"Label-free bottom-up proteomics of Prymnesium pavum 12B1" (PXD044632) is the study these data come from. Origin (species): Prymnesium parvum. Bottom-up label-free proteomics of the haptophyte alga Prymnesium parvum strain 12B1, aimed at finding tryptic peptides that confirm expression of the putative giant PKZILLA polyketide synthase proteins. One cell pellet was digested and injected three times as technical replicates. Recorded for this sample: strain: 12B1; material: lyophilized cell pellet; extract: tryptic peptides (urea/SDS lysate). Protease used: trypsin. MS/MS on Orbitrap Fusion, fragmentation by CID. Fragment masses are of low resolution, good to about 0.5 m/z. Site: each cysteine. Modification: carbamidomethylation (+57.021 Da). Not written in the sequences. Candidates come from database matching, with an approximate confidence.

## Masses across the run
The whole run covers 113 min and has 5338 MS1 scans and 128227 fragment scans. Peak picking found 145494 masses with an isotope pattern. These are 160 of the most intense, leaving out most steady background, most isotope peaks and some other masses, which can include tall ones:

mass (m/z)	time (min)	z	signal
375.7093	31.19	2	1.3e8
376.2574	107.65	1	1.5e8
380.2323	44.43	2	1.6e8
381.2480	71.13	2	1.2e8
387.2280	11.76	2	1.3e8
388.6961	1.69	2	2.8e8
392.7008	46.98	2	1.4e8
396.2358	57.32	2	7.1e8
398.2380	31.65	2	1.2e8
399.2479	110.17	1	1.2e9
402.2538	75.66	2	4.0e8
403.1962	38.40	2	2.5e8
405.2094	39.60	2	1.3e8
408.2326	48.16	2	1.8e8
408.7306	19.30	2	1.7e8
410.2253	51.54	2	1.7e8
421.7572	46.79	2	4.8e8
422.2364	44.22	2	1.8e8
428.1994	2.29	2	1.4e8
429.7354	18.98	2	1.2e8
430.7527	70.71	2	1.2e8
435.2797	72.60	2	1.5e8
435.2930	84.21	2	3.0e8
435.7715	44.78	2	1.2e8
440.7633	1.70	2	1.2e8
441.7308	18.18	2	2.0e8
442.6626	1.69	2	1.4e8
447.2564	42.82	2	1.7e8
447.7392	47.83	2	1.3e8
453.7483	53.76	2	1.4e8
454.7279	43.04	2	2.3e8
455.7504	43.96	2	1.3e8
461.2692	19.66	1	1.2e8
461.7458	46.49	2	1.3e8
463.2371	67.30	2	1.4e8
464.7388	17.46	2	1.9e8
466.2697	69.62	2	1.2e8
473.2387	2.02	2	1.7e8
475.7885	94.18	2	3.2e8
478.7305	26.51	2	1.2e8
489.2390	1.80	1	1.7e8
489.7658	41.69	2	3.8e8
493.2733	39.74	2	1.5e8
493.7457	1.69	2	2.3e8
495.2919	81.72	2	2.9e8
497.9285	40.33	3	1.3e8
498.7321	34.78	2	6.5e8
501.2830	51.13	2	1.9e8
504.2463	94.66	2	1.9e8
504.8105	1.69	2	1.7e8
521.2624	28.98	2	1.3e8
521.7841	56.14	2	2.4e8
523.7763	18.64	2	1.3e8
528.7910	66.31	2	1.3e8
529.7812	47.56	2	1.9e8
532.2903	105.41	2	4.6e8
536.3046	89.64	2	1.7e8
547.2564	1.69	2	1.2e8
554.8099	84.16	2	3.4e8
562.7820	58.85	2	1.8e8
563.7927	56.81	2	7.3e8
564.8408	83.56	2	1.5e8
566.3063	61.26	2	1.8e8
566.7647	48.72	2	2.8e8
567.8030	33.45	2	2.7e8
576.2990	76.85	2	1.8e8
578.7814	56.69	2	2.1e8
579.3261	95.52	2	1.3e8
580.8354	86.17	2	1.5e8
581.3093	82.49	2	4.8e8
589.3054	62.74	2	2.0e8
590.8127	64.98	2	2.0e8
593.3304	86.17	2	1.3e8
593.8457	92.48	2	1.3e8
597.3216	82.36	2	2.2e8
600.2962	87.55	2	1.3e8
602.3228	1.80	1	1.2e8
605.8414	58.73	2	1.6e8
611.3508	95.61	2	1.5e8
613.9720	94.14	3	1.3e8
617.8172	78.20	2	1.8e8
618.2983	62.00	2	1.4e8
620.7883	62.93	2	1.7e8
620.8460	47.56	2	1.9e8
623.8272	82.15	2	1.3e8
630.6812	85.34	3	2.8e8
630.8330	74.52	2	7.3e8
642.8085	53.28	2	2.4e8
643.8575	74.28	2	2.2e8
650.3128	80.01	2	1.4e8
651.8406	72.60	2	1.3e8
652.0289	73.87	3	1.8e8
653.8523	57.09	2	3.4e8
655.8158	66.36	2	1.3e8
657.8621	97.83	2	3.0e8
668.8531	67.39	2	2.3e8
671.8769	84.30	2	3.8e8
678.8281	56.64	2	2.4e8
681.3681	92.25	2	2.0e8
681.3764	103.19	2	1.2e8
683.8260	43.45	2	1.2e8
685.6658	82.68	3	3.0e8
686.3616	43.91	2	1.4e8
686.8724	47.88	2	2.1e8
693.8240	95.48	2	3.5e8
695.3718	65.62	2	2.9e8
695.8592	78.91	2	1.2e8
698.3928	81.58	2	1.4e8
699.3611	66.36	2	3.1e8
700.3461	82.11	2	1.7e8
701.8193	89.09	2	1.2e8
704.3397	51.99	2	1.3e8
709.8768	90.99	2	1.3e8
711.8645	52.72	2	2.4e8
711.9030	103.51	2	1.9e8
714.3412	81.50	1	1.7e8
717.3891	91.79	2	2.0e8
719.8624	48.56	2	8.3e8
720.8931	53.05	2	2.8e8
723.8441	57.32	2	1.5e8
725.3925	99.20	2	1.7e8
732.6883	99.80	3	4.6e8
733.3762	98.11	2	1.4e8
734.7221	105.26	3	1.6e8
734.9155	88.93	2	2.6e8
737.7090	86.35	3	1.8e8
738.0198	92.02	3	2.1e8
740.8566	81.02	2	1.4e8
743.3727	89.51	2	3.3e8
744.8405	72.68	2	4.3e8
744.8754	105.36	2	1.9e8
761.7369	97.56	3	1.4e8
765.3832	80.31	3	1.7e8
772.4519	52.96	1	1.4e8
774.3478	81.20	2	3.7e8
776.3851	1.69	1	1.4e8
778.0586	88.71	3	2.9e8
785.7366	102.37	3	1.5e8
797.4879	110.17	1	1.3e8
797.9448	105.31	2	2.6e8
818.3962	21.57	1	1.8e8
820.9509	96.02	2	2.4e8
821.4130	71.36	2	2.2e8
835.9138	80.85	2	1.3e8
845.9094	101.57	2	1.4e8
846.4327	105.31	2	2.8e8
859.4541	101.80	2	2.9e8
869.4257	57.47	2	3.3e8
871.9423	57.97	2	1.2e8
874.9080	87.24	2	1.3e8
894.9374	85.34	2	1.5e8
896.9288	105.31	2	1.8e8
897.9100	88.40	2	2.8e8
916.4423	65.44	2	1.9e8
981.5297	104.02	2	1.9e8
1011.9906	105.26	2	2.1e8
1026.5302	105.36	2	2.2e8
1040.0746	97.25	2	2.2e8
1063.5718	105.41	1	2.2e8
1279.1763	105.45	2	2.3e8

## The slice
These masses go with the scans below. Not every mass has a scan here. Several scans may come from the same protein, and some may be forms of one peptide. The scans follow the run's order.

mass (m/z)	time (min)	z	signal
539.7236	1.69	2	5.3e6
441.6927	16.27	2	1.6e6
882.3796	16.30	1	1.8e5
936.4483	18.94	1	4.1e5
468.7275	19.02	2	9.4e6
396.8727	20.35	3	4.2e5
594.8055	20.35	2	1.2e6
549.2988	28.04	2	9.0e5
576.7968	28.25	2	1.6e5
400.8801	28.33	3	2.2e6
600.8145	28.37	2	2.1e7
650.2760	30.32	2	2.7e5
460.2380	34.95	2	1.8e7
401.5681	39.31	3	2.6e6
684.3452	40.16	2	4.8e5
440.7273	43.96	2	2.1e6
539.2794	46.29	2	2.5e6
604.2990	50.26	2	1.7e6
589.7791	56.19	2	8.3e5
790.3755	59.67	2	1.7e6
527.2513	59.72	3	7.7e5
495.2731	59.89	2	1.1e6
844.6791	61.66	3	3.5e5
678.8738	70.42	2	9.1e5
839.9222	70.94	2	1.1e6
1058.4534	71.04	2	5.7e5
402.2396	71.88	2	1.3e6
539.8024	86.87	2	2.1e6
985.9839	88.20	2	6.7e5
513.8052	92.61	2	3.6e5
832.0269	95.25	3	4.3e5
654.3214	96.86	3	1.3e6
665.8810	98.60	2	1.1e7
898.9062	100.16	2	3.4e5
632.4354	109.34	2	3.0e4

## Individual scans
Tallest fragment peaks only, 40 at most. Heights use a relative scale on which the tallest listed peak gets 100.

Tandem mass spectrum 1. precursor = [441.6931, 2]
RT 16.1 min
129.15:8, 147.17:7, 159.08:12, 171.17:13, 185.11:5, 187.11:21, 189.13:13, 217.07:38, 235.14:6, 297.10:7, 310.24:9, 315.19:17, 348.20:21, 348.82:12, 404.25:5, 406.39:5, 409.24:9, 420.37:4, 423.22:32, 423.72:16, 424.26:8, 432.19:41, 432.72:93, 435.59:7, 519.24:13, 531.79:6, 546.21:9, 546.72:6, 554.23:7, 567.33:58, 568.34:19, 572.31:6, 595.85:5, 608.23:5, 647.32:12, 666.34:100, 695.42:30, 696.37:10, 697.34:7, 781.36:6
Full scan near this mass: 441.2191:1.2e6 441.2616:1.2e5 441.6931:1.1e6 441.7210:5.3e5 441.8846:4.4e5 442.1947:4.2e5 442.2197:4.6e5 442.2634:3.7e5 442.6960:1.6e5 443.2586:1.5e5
Annotated peaks: y1 +K (147.17), y3 +EQ (404.25), y4 +D (519.24), y5 +F (666.34), y6 +D (781.36), b2 +TD (217.07), b5 +FDE (608.23), y1-H2O (129.15), a2 (189.13), precursor-H2O²⁺ (432.72)
Peptide candidates:
1) TDFDEQK [confident]

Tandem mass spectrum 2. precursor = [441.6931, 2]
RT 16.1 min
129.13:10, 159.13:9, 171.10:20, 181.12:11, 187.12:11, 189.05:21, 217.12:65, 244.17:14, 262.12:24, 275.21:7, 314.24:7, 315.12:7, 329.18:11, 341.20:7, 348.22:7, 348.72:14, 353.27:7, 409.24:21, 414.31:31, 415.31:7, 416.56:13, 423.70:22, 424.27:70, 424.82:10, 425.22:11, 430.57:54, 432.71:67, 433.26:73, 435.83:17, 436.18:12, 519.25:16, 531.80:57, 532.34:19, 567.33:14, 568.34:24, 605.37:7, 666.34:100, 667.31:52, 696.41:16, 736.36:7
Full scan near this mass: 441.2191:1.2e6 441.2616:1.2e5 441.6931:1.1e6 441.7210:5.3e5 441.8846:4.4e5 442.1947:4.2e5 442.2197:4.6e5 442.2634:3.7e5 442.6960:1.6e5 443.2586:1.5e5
Same precursor as scan 1 and at about the same time. Shared peaks include scan 1's b2, y4 and y5.
Annotated peaks: y2 +QK (275.21), y4 +DE (519.25), y5 +F (666.34), b2 +TD (217.12), b6 (736.36), y1-H2O (129.13), a2 (189.05), precursor-H2O²⁺ (432.71), y5 13C (667.31)
Peptide candidates:
1) TDFDEQK [fairly confident]

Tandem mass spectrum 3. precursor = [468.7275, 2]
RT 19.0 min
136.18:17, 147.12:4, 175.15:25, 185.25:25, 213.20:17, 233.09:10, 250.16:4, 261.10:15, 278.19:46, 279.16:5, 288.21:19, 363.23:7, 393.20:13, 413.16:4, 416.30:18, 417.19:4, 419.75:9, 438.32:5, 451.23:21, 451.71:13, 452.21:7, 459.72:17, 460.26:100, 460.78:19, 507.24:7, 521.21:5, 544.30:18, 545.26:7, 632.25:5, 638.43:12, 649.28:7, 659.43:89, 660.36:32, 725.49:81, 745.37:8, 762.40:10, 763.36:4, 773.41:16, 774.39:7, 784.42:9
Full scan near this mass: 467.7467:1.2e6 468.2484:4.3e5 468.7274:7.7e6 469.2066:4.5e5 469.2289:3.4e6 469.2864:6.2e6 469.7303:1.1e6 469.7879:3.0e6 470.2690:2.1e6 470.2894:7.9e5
Annotated peaks: y1 +R (175.15), y2 +I (288.21), y3 +Q (416.30), y4 +Q (544.30), y5 +D (659.43), y6 +N (773.41), b2 +YN (278.19), b3 +D (393.20), b4 +Q (521.21), b5 +Q (649.28), b6 +I (762.40), b2-NH3 (261.10), b5-NH3 (632.25), b6-NH3 (745.37), a2 (250.16), precursor-H2O²⁺ (459.72), y3 13C (417.19), y4 13C (545.26), y5 13C (660.36), b6 13C (763.36), y6 13C (774.39)
Peptide candidates:
1) YNDQQIR [confident]

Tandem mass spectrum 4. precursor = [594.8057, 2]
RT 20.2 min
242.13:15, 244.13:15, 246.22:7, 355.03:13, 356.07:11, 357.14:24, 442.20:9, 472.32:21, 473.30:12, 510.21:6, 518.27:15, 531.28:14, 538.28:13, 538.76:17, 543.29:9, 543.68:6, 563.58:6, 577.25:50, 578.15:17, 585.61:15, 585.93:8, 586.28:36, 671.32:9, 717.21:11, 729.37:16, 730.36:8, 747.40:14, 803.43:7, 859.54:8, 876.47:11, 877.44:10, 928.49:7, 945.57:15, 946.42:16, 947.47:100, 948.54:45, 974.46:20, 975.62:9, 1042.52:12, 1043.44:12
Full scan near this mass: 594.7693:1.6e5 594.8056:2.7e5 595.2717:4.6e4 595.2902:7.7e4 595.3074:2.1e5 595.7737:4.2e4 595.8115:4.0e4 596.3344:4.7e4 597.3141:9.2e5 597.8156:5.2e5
Annotated peaks: y4 (518.27), y6 +ND (747.40), y7 +E (876.47), y8 +A (947.47), y9²⁺ +K (538.76), b2 +LK (242.13), b4 +AE (442.20), b6 +ND (671.32), b9 +ELE (1042.52), y6-H2O (729.37), y7-NH3 (859.54), precursor-H2O²⁺ (586.28), y8 13C (948.54)
Peptide candidates:
1) LKAENDELEK [confident]

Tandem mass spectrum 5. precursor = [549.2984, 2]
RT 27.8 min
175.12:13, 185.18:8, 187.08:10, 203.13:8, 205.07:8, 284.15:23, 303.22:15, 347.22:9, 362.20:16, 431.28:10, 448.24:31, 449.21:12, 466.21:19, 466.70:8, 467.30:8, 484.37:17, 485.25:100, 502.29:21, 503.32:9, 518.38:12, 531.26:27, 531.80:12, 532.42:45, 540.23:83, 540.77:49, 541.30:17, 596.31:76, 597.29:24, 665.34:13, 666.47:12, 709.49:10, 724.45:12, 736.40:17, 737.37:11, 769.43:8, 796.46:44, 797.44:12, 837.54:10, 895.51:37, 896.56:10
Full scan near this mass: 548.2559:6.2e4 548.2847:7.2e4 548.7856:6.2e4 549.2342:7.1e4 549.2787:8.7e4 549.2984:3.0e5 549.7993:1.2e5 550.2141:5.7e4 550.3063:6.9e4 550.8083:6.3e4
Annotated peaks: y4 (362.20), y6 +PH (596.31), y7 +L (709.49), y8 +S (796.46), y9 +V (895.51), y9²⁺ (448.24), b2 +TT (203.13), b5 +VSL (502.29), b7 +PH (736.40), y2-NH3 (187.08), b2-H2O (185.18), b3-H2O (284.15), b5-H2O (484.37), a2 (175.12), precursor-H2O²⁺ (540.23), b5 13C (503.32), y6 13C (597.29), y8 13C (797.44), y9 13C (896.56)
Peptide candidates:
1) TTVSLPHGTGK [confident]

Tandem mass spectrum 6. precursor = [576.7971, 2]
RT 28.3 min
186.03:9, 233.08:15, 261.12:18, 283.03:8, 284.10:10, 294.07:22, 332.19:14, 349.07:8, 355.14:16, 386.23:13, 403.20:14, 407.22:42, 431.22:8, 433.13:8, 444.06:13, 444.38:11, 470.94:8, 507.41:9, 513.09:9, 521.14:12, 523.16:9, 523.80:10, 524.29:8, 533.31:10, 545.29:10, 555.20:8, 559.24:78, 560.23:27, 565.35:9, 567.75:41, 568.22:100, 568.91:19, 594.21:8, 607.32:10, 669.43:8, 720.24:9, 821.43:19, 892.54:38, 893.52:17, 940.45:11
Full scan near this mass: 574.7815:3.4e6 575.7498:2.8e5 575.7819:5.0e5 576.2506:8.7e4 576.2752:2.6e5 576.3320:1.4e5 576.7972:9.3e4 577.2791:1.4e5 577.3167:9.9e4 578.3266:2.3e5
Annotated peaks: y6 (607.32), y8 +TL (821.43), y9 +A (892.54), b2 +M(+15.99)I (261.12), b3 +A (332.19), a2 (233.08), b4 or y4 (433.13), b7 or y7 (720.24), precursor-H2O²⁺ (568.22), y9 13C (893.52)
Peptide candidates:
1) M(+15.99)IATLSSGQTK [confident]

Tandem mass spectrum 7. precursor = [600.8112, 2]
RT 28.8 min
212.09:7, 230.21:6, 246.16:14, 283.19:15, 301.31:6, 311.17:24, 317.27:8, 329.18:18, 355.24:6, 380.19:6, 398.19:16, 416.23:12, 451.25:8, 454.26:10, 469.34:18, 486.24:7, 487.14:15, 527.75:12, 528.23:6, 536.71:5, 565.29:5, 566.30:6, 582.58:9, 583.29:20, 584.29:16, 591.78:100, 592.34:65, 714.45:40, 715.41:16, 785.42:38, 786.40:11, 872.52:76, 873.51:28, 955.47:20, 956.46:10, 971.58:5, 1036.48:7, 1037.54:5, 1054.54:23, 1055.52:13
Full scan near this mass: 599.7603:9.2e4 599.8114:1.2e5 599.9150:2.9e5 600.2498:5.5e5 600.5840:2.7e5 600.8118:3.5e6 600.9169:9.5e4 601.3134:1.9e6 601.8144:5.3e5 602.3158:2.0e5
Annotated peaks: y2 +VK (246.16), y3 +A (317.27), y7 (714.45), y8 +A (785.42), y9 +S (872.52), y10 +V (971.58), y11²⁺ +T (536.71), y12²⁺ +G (565.29), b3 +AGT (230.21), b4 +V (329.18), b5 +S (416.23), b6 +A (487.14), b11 (955.47), b12 +V (1054.54), b3-H2O (212.09), b4-H2O (311.17), b5-H2O (398.19), b6-H2O (469.34), b12-H2O (1036.48), b7-H2O or y6-NH3 (583.29), precursor-H2O²⁺ (591.78), y7 13C (715.41), y8 13C (786.40), y9 13C (873.51), b11 13C (956.46)
Peptide candidates:
1) AGTVSANPGEAVK [confident]

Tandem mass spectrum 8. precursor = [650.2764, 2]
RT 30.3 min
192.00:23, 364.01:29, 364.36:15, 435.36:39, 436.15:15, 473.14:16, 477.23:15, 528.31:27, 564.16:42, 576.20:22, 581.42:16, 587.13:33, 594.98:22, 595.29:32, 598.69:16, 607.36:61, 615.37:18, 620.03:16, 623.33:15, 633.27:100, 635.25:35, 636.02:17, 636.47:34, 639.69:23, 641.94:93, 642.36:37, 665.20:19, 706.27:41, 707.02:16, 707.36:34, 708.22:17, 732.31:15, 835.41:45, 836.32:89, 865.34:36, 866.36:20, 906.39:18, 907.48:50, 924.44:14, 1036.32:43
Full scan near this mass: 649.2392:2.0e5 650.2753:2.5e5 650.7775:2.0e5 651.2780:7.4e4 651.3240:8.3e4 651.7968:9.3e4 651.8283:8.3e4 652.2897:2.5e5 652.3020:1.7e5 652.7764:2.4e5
Annotated peaks: y3 +CGK (364.01), y4 +A (435.36), y5 +E (564.16), y6 +A (635.25), y7 +A (706.27), y8 +E (835.41), y9 +A (906.39), b6 (665.20), b8 +AE (865.34), b5-H2O (576.20), b8 13C (866.36)
Peptide candidates:
1) YTEAEAAEACGK [confident]

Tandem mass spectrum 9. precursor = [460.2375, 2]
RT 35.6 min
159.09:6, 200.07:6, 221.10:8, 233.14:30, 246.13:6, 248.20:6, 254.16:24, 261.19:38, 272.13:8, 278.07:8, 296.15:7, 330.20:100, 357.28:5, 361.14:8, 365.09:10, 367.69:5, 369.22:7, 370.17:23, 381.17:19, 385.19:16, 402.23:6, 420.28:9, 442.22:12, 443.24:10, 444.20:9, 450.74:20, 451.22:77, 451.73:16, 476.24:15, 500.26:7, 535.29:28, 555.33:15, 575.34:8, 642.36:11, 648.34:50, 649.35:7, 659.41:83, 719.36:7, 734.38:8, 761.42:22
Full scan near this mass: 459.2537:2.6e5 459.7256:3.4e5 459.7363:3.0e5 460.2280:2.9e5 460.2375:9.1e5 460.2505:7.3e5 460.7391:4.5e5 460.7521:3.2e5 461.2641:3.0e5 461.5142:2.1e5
Annotated peaks: y2 +TK (248.20), y4 +GD (420.28), y5 +D (535.29), y6 +L (648.34), y7 +I (761.42), y7²⁺ (381.17), b2 +AS (159.09), b3 +I (272.13), b4 +L (385.19), b5 +D (500.26), y4-H2O (402.23), b3-H2O (254.16), a4 (357.28), precursor-H2O²⁺ (451.22), y6 13C (649.35)
Peptide candidates:
1) ASILDGDTK [confident]

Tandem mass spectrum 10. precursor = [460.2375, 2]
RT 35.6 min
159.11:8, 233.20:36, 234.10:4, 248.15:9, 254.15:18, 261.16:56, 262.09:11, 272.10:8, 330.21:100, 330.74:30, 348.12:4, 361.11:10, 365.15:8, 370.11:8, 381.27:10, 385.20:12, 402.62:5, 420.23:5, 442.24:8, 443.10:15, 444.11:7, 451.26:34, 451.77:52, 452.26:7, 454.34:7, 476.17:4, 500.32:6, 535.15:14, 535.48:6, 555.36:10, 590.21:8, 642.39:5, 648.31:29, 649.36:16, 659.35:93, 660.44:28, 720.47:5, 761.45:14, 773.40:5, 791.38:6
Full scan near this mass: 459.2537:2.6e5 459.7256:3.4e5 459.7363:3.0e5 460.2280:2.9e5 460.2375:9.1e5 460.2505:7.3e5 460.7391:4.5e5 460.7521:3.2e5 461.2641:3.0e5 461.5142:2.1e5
Same precursor as scan 9 and at about the same time. The peaks in common include that scan's b4, b5, y2, y4, y5, y6, y7 and y7²⁺.
Annotated peaks: y2 +TK (248.15), y4 +GD (420.23), y5 +D (535.15), y6 +L (648.31), y7 +I (761.45), y7²⁺ (381.27), b2 +AS (159.11), b3 +I (272.10), b4 +L (385.20), b5 +D (500.32), b8 +GDT (773.40), b3-H2O (254.15), precursor-H2O²⁺ (451.26), y6 13C (649.36)
Peptide candidates:
1) ASILDGDTK [confident]

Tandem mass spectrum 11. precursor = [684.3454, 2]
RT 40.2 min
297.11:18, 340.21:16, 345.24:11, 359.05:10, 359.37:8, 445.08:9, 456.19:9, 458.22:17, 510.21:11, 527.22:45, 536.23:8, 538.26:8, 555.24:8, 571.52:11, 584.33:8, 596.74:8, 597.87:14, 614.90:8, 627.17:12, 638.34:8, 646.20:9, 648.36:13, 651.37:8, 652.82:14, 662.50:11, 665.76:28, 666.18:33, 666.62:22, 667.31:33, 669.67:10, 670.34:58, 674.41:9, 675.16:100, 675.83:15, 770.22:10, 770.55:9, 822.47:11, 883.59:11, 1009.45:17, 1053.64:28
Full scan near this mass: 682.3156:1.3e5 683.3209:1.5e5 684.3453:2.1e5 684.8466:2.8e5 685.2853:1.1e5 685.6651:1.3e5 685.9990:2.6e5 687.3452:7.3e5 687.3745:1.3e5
Annotated peaks: y3 +PSR (359.05), y4 +V (458.22), y6 +PD (670.34), y10²⁺ (527.22), b11 (1009.45), y5-H2O (555.24), b4-H2O (297.11), precursor-H2O²⁺ (675.16)
Peptide candidates:
1) LGGSPSAQPDVPSR [fairly confident]

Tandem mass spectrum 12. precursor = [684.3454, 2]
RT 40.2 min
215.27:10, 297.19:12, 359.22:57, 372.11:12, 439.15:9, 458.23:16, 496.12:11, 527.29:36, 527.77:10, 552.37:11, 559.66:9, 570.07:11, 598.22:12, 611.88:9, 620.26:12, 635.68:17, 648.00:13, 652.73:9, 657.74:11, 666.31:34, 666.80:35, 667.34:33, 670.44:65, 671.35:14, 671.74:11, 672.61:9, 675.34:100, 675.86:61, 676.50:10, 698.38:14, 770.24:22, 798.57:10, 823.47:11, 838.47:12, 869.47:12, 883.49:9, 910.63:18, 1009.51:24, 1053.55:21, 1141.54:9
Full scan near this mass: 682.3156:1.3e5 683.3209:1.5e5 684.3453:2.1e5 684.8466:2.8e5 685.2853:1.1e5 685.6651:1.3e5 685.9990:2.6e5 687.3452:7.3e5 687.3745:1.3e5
Same precursor as scan 11 and at about the same time. Recurring here: scan 11's b11, y3, y4, y6 and y10²⁺.
Annotated peaks: y3 +PSR (359.22), y4 +V (458.23), y6 +PD (670.44), y7 +Q (798.57), y8 +A (869.47), y10 +PS (1053.55), y10²⁺ (527.29), b8 (698.38), b11 +PDV (1009.51), b4-H2O (297.19), b7-H2O (552.37), precursor-H2O²⁺ (675.34), y6 13C (671.35)
Peptide candidates:
1) LGGSPSAQPDVPSR [fairly confident]

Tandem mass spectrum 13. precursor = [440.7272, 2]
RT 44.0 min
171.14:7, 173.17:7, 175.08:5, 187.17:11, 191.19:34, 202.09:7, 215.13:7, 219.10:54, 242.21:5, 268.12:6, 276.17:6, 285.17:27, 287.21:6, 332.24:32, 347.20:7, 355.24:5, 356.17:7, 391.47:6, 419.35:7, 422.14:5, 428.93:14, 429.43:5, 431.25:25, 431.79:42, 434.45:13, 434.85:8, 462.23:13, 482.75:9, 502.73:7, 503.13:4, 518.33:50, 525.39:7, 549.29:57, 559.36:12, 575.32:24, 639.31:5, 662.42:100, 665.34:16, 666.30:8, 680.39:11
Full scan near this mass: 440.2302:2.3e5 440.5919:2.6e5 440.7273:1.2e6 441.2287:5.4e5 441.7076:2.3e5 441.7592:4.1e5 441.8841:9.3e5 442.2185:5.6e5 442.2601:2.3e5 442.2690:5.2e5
Annotated peaks: y1 +R (175.08), y2 +T (276.17), y3 +A (347.20), y4 +D (462.23), y5 +S (549.29), y6 +L (662.42), b2 +AF (219.10), b3 +L (332.24), b4 +S (419.35), a2 (191.19), precursor-H2O²⁺ (431.79)
Peptide candidates:
1) AFLSDATR [confident]

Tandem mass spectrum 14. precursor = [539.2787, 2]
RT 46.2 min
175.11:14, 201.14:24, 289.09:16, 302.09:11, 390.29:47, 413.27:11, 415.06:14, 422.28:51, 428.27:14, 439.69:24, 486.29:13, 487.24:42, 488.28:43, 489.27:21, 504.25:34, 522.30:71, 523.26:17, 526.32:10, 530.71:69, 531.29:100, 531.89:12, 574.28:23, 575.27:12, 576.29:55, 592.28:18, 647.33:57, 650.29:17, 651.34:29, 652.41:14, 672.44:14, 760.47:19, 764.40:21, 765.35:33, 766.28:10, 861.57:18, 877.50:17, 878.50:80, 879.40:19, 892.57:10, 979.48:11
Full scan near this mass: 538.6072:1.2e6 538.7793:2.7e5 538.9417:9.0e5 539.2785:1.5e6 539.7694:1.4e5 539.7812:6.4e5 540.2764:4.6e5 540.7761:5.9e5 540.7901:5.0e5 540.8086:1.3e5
Annotated peaks: -
Peptide candidates: not identified

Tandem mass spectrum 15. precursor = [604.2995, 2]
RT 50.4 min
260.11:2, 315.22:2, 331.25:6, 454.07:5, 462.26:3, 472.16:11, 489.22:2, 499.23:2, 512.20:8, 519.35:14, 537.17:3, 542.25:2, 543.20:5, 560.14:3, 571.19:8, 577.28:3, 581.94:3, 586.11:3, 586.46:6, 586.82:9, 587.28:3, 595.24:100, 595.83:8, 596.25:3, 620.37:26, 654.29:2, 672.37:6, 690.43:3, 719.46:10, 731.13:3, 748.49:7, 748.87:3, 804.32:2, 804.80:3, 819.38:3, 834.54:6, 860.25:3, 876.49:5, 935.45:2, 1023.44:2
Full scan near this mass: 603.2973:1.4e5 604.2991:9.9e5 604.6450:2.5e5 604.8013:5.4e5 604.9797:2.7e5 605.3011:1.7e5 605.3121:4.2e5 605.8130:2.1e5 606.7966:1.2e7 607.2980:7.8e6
Annotated peaks: y2 +LK (260.11), y3 +A (331.25), y4 +M (462.26), y5 +G (519.35), y6 +T (620.37), y7 +V (719.46), y8 +D (834.54), y9 +T (935.45), b5 (489.22), b5-NH3 (472.16), b6-NH3 (571.19), b7-NH3 (672.37), precursor-H2O²⁺ (595.24)
Peptide candidates:
1) QGSTDVTGMALK [confident]

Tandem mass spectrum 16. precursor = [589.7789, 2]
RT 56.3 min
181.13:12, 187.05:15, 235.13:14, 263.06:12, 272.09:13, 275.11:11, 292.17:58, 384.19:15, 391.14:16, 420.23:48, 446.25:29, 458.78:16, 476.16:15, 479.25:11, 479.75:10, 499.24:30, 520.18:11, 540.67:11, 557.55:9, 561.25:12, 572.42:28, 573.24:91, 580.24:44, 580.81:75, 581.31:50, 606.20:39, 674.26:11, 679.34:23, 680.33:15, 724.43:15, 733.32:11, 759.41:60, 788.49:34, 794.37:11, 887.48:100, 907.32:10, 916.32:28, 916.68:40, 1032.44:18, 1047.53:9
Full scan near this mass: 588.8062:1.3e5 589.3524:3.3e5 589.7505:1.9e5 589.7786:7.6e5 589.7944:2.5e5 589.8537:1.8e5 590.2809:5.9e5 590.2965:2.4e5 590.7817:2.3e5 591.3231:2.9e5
Annotated peaks: y4 (476.16), y5 +P (573.24), y6 +W (759.41), y7 +Q (887.48), b2 +YQ (292.17), b3 +Q (420.23), b4 +W (606.20), b2-NH3 (275.11), precursor-H2O²⁺ (580.81)
Peptide candidates:
1) YQQWPDSVR [confident]

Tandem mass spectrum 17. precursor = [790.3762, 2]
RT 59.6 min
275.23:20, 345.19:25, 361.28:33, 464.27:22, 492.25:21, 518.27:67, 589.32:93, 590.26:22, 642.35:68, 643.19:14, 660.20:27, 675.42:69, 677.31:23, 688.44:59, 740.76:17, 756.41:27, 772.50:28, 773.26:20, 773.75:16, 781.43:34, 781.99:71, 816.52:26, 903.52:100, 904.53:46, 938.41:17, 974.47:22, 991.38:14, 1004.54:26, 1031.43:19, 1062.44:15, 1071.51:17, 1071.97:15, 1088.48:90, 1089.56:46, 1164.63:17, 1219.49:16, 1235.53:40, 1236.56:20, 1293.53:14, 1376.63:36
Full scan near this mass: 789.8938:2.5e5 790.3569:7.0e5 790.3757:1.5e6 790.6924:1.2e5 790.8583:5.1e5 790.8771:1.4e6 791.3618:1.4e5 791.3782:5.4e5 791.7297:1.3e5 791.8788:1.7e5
Annotated peaks: y3 +AGK (275.23), y5 +NE (518.27), y6 +A (589.32), y7 +V (688.44), y8 +Q (816.52), y9 +S (903.52), y10 +Q (1031.43), y11 +G (1088.48), y12 +F (1235.53), y13²⁺ +N (675.42), y14²⁺ +M (740.76), b3 +VMN (345.19), b4 +F (492.25), b6 +GQ (677.31), b9 +SQV (991.38), b10 +A (1062.44), b13 +NEA (1376.63), y11-NH3 (1071.51), b6-NH3 (660.20), b9-NH3 (974.47), a4 (464.27), precursor-H2O²⁺ (781.43), y6 13C (590.26), y9 13C (904.53), y11 13C (1089.56), y12 13C (1236.56)
Peptide candidates:
1) VMNFGQSQVANEAGK [confident]

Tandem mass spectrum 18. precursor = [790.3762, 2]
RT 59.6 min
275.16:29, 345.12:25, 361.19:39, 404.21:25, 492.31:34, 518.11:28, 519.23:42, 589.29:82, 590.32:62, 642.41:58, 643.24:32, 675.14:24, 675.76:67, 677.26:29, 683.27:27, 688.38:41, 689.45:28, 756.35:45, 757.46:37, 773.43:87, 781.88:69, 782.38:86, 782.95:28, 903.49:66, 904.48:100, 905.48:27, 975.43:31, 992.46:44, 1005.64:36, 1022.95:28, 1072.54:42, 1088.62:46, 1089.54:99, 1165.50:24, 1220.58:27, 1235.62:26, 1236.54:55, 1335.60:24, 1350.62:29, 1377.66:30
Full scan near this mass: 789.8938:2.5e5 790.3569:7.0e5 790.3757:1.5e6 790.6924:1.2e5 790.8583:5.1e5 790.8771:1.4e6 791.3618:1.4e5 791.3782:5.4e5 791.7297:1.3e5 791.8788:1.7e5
Same precursor as scan 17 and at about the same time. Shared peaks include that scan's b6, y3, y5, y6, y7, y9, y11 and y12.
Annotated peaks: y3 +AGK (275.16), y4 +E (404.21), y5 +N (518.11), y6 +A (589.29), y7 +V (688.38), y9 +SQ (903.49), y11 +GQ (1088.62), y12 +F (1235.62), b3 +VMN (345.12), b4 +F (492.31), b6 +GQ (677.26)
Peptide candidates:
1) VMNFGQSQVANEAGK [confident]

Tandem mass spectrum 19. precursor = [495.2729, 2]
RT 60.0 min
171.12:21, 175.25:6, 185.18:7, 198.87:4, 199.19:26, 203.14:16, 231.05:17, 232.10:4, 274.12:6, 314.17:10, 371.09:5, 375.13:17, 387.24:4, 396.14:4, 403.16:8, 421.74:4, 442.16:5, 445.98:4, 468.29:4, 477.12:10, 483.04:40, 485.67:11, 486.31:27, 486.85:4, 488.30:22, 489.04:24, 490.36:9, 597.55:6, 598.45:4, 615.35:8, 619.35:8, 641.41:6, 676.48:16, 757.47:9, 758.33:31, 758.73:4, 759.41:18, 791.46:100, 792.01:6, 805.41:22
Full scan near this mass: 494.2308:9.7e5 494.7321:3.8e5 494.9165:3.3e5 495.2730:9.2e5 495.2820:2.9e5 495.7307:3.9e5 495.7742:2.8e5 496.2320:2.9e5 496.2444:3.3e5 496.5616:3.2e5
Annotated peaks: y1 +R (175.25), y2 +V (274.12), y3 +T (375.13), y4 +L (488.30), y5 +M (619.35), y6 +G (676.48), y7 +D (791.46), y7²⁺ (396.14), y8²⁺ +V (445.98), b2 +VV (199.19), b3 +D (314.17), b4 +G (371.09), b6 +ML (615.35), y7-H2O²⁺ (387.24), a2 (171.12), precursor-H2O²⁺ (486.31)
Peptide candidates:
1) VVDGMLTVR [confident]

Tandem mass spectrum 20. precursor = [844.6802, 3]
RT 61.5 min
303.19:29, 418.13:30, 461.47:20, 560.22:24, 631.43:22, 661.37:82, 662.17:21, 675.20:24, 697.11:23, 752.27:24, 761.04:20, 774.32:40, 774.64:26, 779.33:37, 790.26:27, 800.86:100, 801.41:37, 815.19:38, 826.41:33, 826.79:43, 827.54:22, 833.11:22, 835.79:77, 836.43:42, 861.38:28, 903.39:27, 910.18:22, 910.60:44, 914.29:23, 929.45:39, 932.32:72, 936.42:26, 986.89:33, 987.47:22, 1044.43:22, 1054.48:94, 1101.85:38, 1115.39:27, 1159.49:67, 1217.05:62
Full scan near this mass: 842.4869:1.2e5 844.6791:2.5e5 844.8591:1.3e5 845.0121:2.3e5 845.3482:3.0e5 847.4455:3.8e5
Annotated peaks: y2 +QR (303.19), y3 +D (418.13), y5 +QD (661.37), y6 +L (774.32), y7 +E (903.39), y12²⁺ (752.27), y13²⁺ +P (800.86), y14²⁺ +A (836.43), y16²⁺ +DA (929.45), y17²⁺ +D (986.89), y18²⁺ +D (1044.43), y19²⁺ +D (1101.85), y20²⁺ +D (1159.49), y21²⁺ +D (1217.05), b5 (560.22), b6 +D (675.20), b7 +D (790.26), b8 +A (861.38), b9 +A (932.32), b15²⁺ (815.19), b17²⁺ +EL (936.42), b20²⁺ +QDD (1115.39), b9-H2O (914.29), y5 13C (662.17)
Peptide candidates:
1) VDDDDDDAAPHYATQELQDDQR [confident]

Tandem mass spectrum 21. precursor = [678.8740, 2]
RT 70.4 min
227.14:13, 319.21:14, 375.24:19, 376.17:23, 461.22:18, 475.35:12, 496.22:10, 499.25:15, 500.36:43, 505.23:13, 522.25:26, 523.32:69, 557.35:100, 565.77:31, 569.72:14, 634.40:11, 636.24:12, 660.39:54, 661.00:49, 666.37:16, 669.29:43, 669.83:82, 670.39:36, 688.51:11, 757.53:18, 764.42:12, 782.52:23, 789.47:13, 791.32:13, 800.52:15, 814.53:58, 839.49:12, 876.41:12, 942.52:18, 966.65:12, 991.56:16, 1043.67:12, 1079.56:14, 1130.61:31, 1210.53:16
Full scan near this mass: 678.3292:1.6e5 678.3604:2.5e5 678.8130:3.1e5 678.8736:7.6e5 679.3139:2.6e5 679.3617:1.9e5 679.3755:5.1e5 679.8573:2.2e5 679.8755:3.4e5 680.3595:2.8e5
Annotated peaks: y4 (500.36), y5 +G (557.35), y7 +SI (757.53), y8 +G (814.53), y9 +Q (942.52), y10 +T (1043.67), y10²⁺ (522.25), y11 +S (1130.61), y11²⁺ (565.77), b2 +LL (227.14), b8 (800.52), b8-H2O (782.52), b9-H2O (839.49), precursor-H2O²⁺ (669.83)
Peptide candidates:
1) LLSTQGSIGPLDR [confident]

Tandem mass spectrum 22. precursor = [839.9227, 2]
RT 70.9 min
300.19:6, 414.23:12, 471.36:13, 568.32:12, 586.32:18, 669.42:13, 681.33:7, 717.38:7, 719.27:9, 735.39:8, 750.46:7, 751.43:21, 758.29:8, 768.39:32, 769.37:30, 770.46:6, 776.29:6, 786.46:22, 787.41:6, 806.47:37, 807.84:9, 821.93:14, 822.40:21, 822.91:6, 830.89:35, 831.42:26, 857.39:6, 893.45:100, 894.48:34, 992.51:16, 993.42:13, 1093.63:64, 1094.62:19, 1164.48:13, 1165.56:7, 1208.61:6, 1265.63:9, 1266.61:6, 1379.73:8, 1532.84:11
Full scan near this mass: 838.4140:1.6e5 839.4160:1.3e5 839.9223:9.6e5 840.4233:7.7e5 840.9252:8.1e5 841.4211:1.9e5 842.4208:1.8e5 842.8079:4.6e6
Annotated peaks: y5 (471.36), y7 +TM(+15.99) (719.27), y8 +S (806.47), y9 +S (893.45), y10 +V (992.51), y11 +T (1093.63), y12 +A (1164.48), y14 +NT (1379.73), b5 (586.32), b7 +TV (786.46), b11 (1208.61), b15 (1532.84), y14-H2O²⁺ (681.33), b5-H2O (568.32), b6-H2O (669.42), b7-H2O (768.39), b3 or y4 (414.23), y13 or b12 (1265.63), precursor-H2O²⁺ (830.89), b7 13C (787.41), y9 13C (894.48), y11 13C (1094.62), y12 13C (1165.56)
Peptide candidates:
1) LWNTATVSSTM(+15.99)GPGIK [confident]

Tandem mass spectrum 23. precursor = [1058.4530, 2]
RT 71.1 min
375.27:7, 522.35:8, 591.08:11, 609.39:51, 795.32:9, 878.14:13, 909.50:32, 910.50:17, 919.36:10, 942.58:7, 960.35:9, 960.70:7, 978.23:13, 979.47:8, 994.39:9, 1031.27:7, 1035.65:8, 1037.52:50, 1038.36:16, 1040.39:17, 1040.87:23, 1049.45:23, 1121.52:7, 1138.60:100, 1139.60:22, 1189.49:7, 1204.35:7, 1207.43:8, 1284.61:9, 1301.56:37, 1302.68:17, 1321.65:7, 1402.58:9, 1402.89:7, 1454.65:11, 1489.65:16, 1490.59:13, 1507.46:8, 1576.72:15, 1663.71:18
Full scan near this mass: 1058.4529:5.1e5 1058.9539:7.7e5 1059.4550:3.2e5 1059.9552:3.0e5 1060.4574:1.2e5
Annotated peaks: y3 +SLR (375.27), y4 +F (522.35), y5 +S (609.39), y7 +GE (795.32), y8 +N (909.50), y9 +Q (1037.52), y10 +T (1138.60), y11 +Y (1301.56), y12 +T (1402.58), y13 +S (1489.65), y14 +S (1576.72), y15 +S (1663.71), y17²⁺ +SS (919.36), b9 (978.23), b11 +TQ (1207.43), b12 +N (1321.65), b14 +GE (1507.46), y10-NH3 (1121.52), y11-NH3 (1284.61), b9-H2O (960.35), b11-H2O (1189.49), precursor-H2O²⁺ (1049.45), y8 13C (910.50), y9 13C (1038.36), y10 13C (1139.60), y11 13C (1302.68), y13 13C (1490.59)
Peptide candidates:
1) YDSSSSSTYTQNGESFSLR [confident]

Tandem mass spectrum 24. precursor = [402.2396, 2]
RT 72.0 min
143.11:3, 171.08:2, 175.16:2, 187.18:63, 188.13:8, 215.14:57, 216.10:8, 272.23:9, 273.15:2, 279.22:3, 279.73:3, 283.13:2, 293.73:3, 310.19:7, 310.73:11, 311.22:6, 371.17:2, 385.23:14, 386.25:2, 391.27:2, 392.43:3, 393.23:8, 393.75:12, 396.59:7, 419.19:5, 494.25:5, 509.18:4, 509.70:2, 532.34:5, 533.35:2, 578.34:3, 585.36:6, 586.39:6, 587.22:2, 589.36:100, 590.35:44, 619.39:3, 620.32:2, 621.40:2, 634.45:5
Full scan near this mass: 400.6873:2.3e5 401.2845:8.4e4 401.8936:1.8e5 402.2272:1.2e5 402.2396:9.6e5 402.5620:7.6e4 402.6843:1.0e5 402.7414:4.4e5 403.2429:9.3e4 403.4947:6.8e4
Annotated peaks: y1 +R (175.16), y3 +LP (385.23), y5 +GF (589.36), b2 +TL (215.14), b4 +GF (419.19), a2 (187.18), y2 or b3 (272.23), precursor-H2O²⁺ (393.23), y3 13C (386.25), y5 13C (590.35)
Peptide candidates:
1) TLGFLPR [confident]

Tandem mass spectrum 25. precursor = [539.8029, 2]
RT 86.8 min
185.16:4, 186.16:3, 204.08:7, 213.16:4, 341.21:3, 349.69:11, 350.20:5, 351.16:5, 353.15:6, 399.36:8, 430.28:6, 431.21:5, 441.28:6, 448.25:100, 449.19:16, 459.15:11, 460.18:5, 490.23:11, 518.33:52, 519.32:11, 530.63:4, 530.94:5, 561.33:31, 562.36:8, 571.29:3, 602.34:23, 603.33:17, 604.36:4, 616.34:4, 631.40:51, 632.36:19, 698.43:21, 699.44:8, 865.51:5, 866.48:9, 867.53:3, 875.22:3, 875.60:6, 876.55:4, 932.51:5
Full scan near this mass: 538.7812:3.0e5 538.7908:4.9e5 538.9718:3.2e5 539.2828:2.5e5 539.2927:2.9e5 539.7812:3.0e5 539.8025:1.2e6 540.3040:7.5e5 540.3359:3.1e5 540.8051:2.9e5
Annotated peaks: y2 +GK (204.08), y3 +F (351.16), y4 +P (448.25), y5 +I (561.33), y6 +H (698.43), y6²⁺ (349.69), y7²⁺ +V (399.36), b5 (518.33), b6 +I (631.40), b8 +PF (875.60), b9 +G (932.51), y4-H2O (430.28), a4 (353.15), a5 (490.23), precursor-H2O²⁺ (530.94), y4 13C (449.19), b5 13C (519.32), y5 13C (562.36), b6 13C (632.36), y6 13C (699.44), b8 13C (876.55)
Peptide candidates:
1) (-17.03)-QGIVHIPFGK [confident]

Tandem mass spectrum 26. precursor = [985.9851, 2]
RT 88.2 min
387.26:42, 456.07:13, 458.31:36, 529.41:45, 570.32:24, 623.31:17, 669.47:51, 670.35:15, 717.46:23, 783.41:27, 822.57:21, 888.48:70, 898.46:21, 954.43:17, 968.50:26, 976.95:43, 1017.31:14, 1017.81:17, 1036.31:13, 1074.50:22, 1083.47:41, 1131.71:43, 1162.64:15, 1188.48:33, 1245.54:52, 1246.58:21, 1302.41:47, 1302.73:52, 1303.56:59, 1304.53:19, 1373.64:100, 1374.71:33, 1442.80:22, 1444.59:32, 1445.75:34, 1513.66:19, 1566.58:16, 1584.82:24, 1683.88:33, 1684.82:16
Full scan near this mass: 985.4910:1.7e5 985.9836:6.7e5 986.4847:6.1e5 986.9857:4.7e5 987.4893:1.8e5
Annotated peaks: y3 +VLR (387.26), y4 +A (458.31), y5 +A (529.41), y7 +GM (717.46), y10 +GGG (888.48), y11 +E (1017.81), y12 +G (1074.50), y13 +G (1131.71), y14 +G (1188.48), y15 +G (1245.54), y15²⁺ (623.31), y16 +G (1302.73), y17 +A (1373.64), y18 +A (1444.59), b5 (456.07), b8 +AAA (669.47), b10 +GG (783.41), b13 +GGG (954.43), b14 +E (1083.47), b19 (1442.80), b20 +A (1513.66), b21 +A (1584.82), b22 +V (1683.88), b11-H2O (822.57), b21-H2O (1566.58), a7 (570.32), precursor-H2O²⁺ (976.95), b8 13C (670.35), y15 13C (1246.58), y17 13C (1374.71), y18 13C (1445.75), b22 13C (1684.82)
Peptide candidates:
1) GVLDAAAAGGGGGEGGGGMAAVLR [confident]

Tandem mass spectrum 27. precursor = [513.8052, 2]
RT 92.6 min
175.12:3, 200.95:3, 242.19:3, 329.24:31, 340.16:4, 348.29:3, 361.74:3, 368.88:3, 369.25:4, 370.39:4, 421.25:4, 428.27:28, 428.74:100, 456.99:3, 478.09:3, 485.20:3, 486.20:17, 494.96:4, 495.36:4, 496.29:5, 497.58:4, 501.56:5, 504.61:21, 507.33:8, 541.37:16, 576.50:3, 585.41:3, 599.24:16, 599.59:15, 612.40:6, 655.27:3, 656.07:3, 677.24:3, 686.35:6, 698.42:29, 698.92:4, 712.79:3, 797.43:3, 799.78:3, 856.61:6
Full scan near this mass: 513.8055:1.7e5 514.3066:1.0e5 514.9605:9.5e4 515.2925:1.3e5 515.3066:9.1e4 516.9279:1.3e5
Annotated peaks: y1 +R (175.12), y3 +PG (329.24), y4 +V (428.27), y5 +L (541.37), y6 +A (612.40), y8 +PF (856.61), y8²⁺ (428.74), b5 (486.20), b6 +L (599.24), b7 +V (698.42), precursor-H2O²⁺ (504.61)
Peptide candidates:
1) GLPFALVPGR [confident]

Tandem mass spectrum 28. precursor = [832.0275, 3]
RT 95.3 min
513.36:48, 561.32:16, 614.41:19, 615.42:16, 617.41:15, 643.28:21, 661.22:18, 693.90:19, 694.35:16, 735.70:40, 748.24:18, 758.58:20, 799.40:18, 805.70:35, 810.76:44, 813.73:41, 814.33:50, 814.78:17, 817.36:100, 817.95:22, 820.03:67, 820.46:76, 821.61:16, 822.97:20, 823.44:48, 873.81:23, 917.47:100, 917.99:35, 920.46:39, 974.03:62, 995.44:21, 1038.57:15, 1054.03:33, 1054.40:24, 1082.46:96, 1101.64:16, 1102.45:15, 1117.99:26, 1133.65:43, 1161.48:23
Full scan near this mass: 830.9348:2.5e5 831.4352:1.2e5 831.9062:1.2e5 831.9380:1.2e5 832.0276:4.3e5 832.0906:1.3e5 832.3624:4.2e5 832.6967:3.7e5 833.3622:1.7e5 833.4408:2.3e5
Annotated peaks: y8 (995.44), y12²⁺ (735.70), y13²⁺ +Y (817.36), y14²⁺ +I (873.81), y15²⁺ +S (917.47), y16²⁺ +L (974.03), y17²⁺ +C (1054.03), y18²⁺ +G (1082.46), y20²⁺ +GT (1161.48), b7 (661.22), b8 +S (748.24), b20²⁺ (1117.99), b7-H2O (643.28)
Peptide candidates:
1) GDGTGCLSIYGDRFDDENFDLK [fairly confident]

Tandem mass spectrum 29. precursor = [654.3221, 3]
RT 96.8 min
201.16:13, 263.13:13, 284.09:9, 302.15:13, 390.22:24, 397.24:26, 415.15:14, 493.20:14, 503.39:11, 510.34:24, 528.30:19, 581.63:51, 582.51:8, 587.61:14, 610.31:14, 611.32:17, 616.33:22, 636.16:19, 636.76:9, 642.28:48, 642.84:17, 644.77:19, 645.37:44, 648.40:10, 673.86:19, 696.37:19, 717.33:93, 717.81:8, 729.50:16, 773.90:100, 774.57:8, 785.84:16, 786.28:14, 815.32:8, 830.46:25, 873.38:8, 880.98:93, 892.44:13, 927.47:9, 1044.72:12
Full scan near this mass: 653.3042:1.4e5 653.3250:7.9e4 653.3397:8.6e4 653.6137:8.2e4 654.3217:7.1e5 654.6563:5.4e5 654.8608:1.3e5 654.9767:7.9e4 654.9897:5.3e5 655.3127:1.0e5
Annotated peaks: y11²⁺ (616.33), y12²⁺ +D (673.86), y13²⁺ +S (717.33), y14²⁺ +L (773.90), y15²⁺ +L (830.46), y16²⁺ +T (880.98), b2 +AE (201.16), b3 +T (302.15), b4 +L (415.15), b5 +L (528.30), b12²⁺ (581.63), b3-H2O (284.09), b4-H2O (397.24), b5-H2O (510.34), y10²⁺ or y16³⁺ (587.61), precursor-H2O³⁺ (648.40)
Peptide candidates:
1) AETLLSDGTADSLLFDHR [fairly confident]

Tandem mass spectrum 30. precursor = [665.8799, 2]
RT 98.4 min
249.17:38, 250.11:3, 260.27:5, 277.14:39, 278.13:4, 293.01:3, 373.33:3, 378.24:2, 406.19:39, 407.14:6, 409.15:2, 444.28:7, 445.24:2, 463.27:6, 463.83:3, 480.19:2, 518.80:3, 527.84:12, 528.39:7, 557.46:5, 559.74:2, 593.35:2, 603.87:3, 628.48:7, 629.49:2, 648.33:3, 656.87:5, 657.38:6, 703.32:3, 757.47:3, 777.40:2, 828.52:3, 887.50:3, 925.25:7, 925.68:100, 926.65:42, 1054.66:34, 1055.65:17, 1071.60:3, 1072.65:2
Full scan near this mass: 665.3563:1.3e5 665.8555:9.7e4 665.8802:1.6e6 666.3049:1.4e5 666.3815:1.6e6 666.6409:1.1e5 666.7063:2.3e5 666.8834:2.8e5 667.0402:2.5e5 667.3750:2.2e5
Annotated peaks: y2 +LK (260.27), y3 +I (373.33), y4 +A (444.28), y5 +I (557.46), y6 +A (628.48), y7 +E (757.47), y8 +A (828.52), y9 +P (925.68), y9²⁺ (463.27), y10 +E (1054.66), y10²⁺ (527.84), b2 +LY (277.14), b3 +E (406.19), b6 +PAE (703.32), b8 +AI (887.50), b10 +AI (1071.60), a2 (249.17), a3 (378.24), precursor-H2O²⁺ (656.87), b3 13C (407.14), y4 13C (445.24), y6 13C (629.49), y9 13C (926.65), y10 13C (1055.65), b10 13C (1072.65)
Peptide candidates:
1) LYEPAEAIAILK [confident]

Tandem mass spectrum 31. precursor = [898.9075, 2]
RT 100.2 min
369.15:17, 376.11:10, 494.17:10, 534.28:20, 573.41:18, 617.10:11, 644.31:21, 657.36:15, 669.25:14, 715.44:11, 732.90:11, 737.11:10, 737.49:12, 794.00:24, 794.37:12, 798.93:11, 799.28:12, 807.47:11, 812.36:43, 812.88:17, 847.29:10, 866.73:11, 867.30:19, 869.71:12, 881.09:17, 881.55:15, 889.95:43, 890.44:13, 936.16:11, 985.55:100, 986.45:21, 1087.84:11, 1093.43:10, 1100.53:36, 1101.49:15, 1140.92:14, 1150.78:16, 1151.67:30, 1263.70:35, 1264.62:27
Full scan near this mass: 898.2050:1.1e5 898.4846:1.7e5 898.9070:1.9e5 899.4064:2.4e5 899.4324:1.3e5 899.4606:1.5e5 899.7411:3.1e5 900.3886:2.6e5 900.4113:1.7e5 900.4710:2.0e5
Annotated peaks: y5 (573.41), y6 +A (644.31), y9 +PED (985.55), y10 +D (1100.53), y11 +Y (1263.70), y13²⁺ +WM(+15.99) (798.93), b4 (534.28), b6 +YD (812.36), b3-H2O (369.15), b6-H2O (794.37), a5 (669.25), precursor-H2O²⁺ (889.95), y9 13C (986.45), y10 13C (1101.49), y11 13C (1264.62)
Peptide candidates:
1) LSWM(+15.99)YDPEDAGDIIR [fairly confident]

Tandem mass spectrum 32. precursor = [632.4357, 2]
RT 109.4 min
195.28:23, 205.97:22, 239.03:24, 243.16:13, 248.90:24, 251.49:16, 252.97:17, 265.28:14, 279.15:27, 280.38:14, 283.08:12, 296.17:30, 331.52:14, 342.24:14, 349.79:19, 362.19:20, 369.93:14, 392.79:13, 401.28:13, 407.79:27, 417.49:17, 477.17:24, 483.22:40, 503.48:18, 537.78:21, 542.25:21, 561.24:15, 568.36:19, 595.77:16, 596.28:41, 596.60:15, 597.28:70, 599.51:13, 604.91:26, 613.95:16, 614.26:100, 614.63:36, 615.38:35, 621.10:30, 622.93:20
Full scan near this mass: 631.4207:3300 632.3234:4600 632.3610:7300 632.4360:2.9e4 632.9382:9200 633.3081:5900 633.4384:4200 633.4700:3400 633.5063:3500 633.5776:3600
Annotated peaks: -
Peptide candidates: unknown

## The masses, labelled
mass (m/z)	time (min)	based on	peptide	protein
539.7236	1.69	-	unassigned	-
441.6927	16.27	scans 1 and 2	TDFDEQK	Ribosomal protein (A0AB34JFN0)
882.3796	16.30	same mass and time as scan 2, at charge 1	TDFDEQK	Ribosomal protein (A0AB34JFN0)
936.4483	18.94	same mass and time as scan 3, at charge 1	YNDQQIR	Ribosomal protein (A0AB34JFN0)
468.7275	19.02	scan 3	YNDQQIR	Ribosomal protein (A0AB34JFN0)
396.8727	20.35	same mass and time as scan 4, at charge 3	LKAENDELEK	Uncharacterized protein (A0AB34J6B8)
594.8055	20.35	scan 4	LKAENDELEK	Uncharacterized protein (A0AB34J6B8)
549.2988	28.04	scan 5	TTVSLPHGTGK	Ribosomal protein (A0AB34JFN0)
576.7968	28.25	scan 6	M(+15.99)IATLSSGQTK	Uncharacterized protein (A0AB34J6B8)
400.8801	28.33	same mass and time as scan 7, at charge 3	AGTVSANPGEAVK	Ribosomal protein (A0AB34JFN0)
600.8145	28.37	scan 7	AGTVSANPGEAVK	Ribosomal protein (A0AB34JFN0)
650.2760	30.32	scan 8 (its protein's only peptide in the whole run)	YTEAEAAEACGK	Fe2OG dioxygenase domain-containing protein (A0AB34IMI5) (rests on one peptide)
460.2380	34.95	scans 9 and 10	ASILDGDTK	UDP-glucose:glycoprotein glucosyltransferase (A0AB34K764)
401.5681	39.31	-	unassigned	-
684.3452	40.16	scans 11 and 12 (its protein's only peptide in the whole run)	LGGSPSAQPDVPSR	Uncharacterized protein (A0AB34K9Z5) (rests on one peptide)
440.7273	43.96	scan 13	AFLSDATR	FAD/NAD(P)-binding domain-containing protein (A0AB34K2N0)
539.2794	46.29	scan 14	unassigned	-
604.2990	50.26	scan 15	QGSTDVTGMALK	FAD/NAD(P)-binding domain-containing protein (A0AB34K2N0)
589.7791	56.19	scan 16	YQQWPDSVR	UDP-glucose:glycoprotein glucosyltransferase (A0AB34K764)
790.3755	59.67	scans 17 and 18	VMNFGQSQVANEAGK	Uncharacterized protein (A0AB34J6B8)
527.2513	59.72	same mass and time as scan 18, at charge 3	VMNFGQSQVANEAGK	Uncharacterized protein (A0AB34J6B8)
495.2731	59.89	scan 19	VVDGMLTVR	Peptidyl-prolyl cis-trans isomerase (A0AB34J645)
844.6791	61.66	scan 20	VDDDDDDAAPHYATQELQDDQR	Tyrosine specific protein phosphatases domain-containing protein (A0AB34JM10)
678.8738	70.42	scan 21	LLSTQGSIGPLDR	Tyrosine specific protein phosphatases domain-containing protein (A0AB34JM10)
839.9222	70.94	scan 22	LWNTATVSSTM(+15.99)GPGIK	Ribosomal protein (A0AB34JFN0)
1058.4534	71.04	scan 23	YDSSSSSTYTQNGESFSLR	Peptidase A1 domain-containing protein (A0AB34JC65)
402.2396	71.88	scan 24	TLGFLPR	FAD/NAD(P)-binding domain-containing protein (A0AB34K2N0)
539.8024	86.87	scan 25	(-17.03)-QGIVHIPFGK	Ribosomal protein (A0AB34JFN0)
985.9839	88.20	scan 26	GVLDAAAAGGGGGEGGGGMAAVLR	Phosphoribosyl-AMP cyclohydrolase domain-containing protein (A0AB34IEB8)
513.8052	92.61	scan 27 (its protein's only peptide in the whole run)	GLPFALVPGR	Uncharacterized protein (A0AB34J4J8) (rests on one peptide)
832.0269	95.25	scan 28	GDGTGCLSIYGDRFDDENFDLK	Peptidyl-prolyl cis-trans isomerase (A0AB34J645)
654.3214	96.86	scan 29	AETLLSDGTADSLLFDHR	UDP-glucose:glycoprotein glucosyltransferase (A0AB34K764)
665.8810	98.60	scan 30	LYEPAEAIAILK	Ribosomal protein (A0AB34JFN0)
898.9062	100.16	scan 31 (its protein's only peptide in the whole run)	LSWM(+15.99)YDPEDAGDIIR	Dynein light chain (A0AB34JGN4) (rests on one peptide)
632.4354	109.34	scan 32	unassigned	-

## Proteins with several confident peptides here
- Scans 1, 2, 3, 5, 7, 22, 25 and 30: 7 peptides of Ribosomal protein (AB1Y20_022200, A0AB34JFN0). These scans cover residues 57-68, 91-108, 179-191, 205-221 and 245-260 of its 271 residues.
- Scans 4, 6, 17 and 18: 3 peptides of Uncharacterized protein (AB1Y20_004048, A0AB34J6B8). These scans cover residues 10-30 and 47-61 of its 84 residues.
- Scans 9, 10, 16 and 29: 3 peptides of UDP-glucose:glycoprotein glucosyltransferase (AB1Y20_009863, A0AB34K764). These scans cover residues 454-462, 911-928 and 1301-1309 of its 1636 residues.
- Scans 13, 15 and 24: 3 peptides of FAD/NAD(P)-binding domain-containing protein (AB1Y20_016055, A0AB34K2N0). These scans cover residues 243-249, 447-454 and 519-530 of its 666 residues.
- Scans 19 and 28: 2 peptides of Peptidyl-prolyl cis-trans isomerase (AB1Y20_003751, A0AB34J645). These scans cover residues 86-107 and 148-156 of its 181 residues.
- Scans 20 and 21: 2 peptides of Tyrosine specific protein phosphatases domain-containing protein (AB1Y20_017587, A0AB34JM10). These scans cover residues 89-110 and 635-647 of its 665 residues.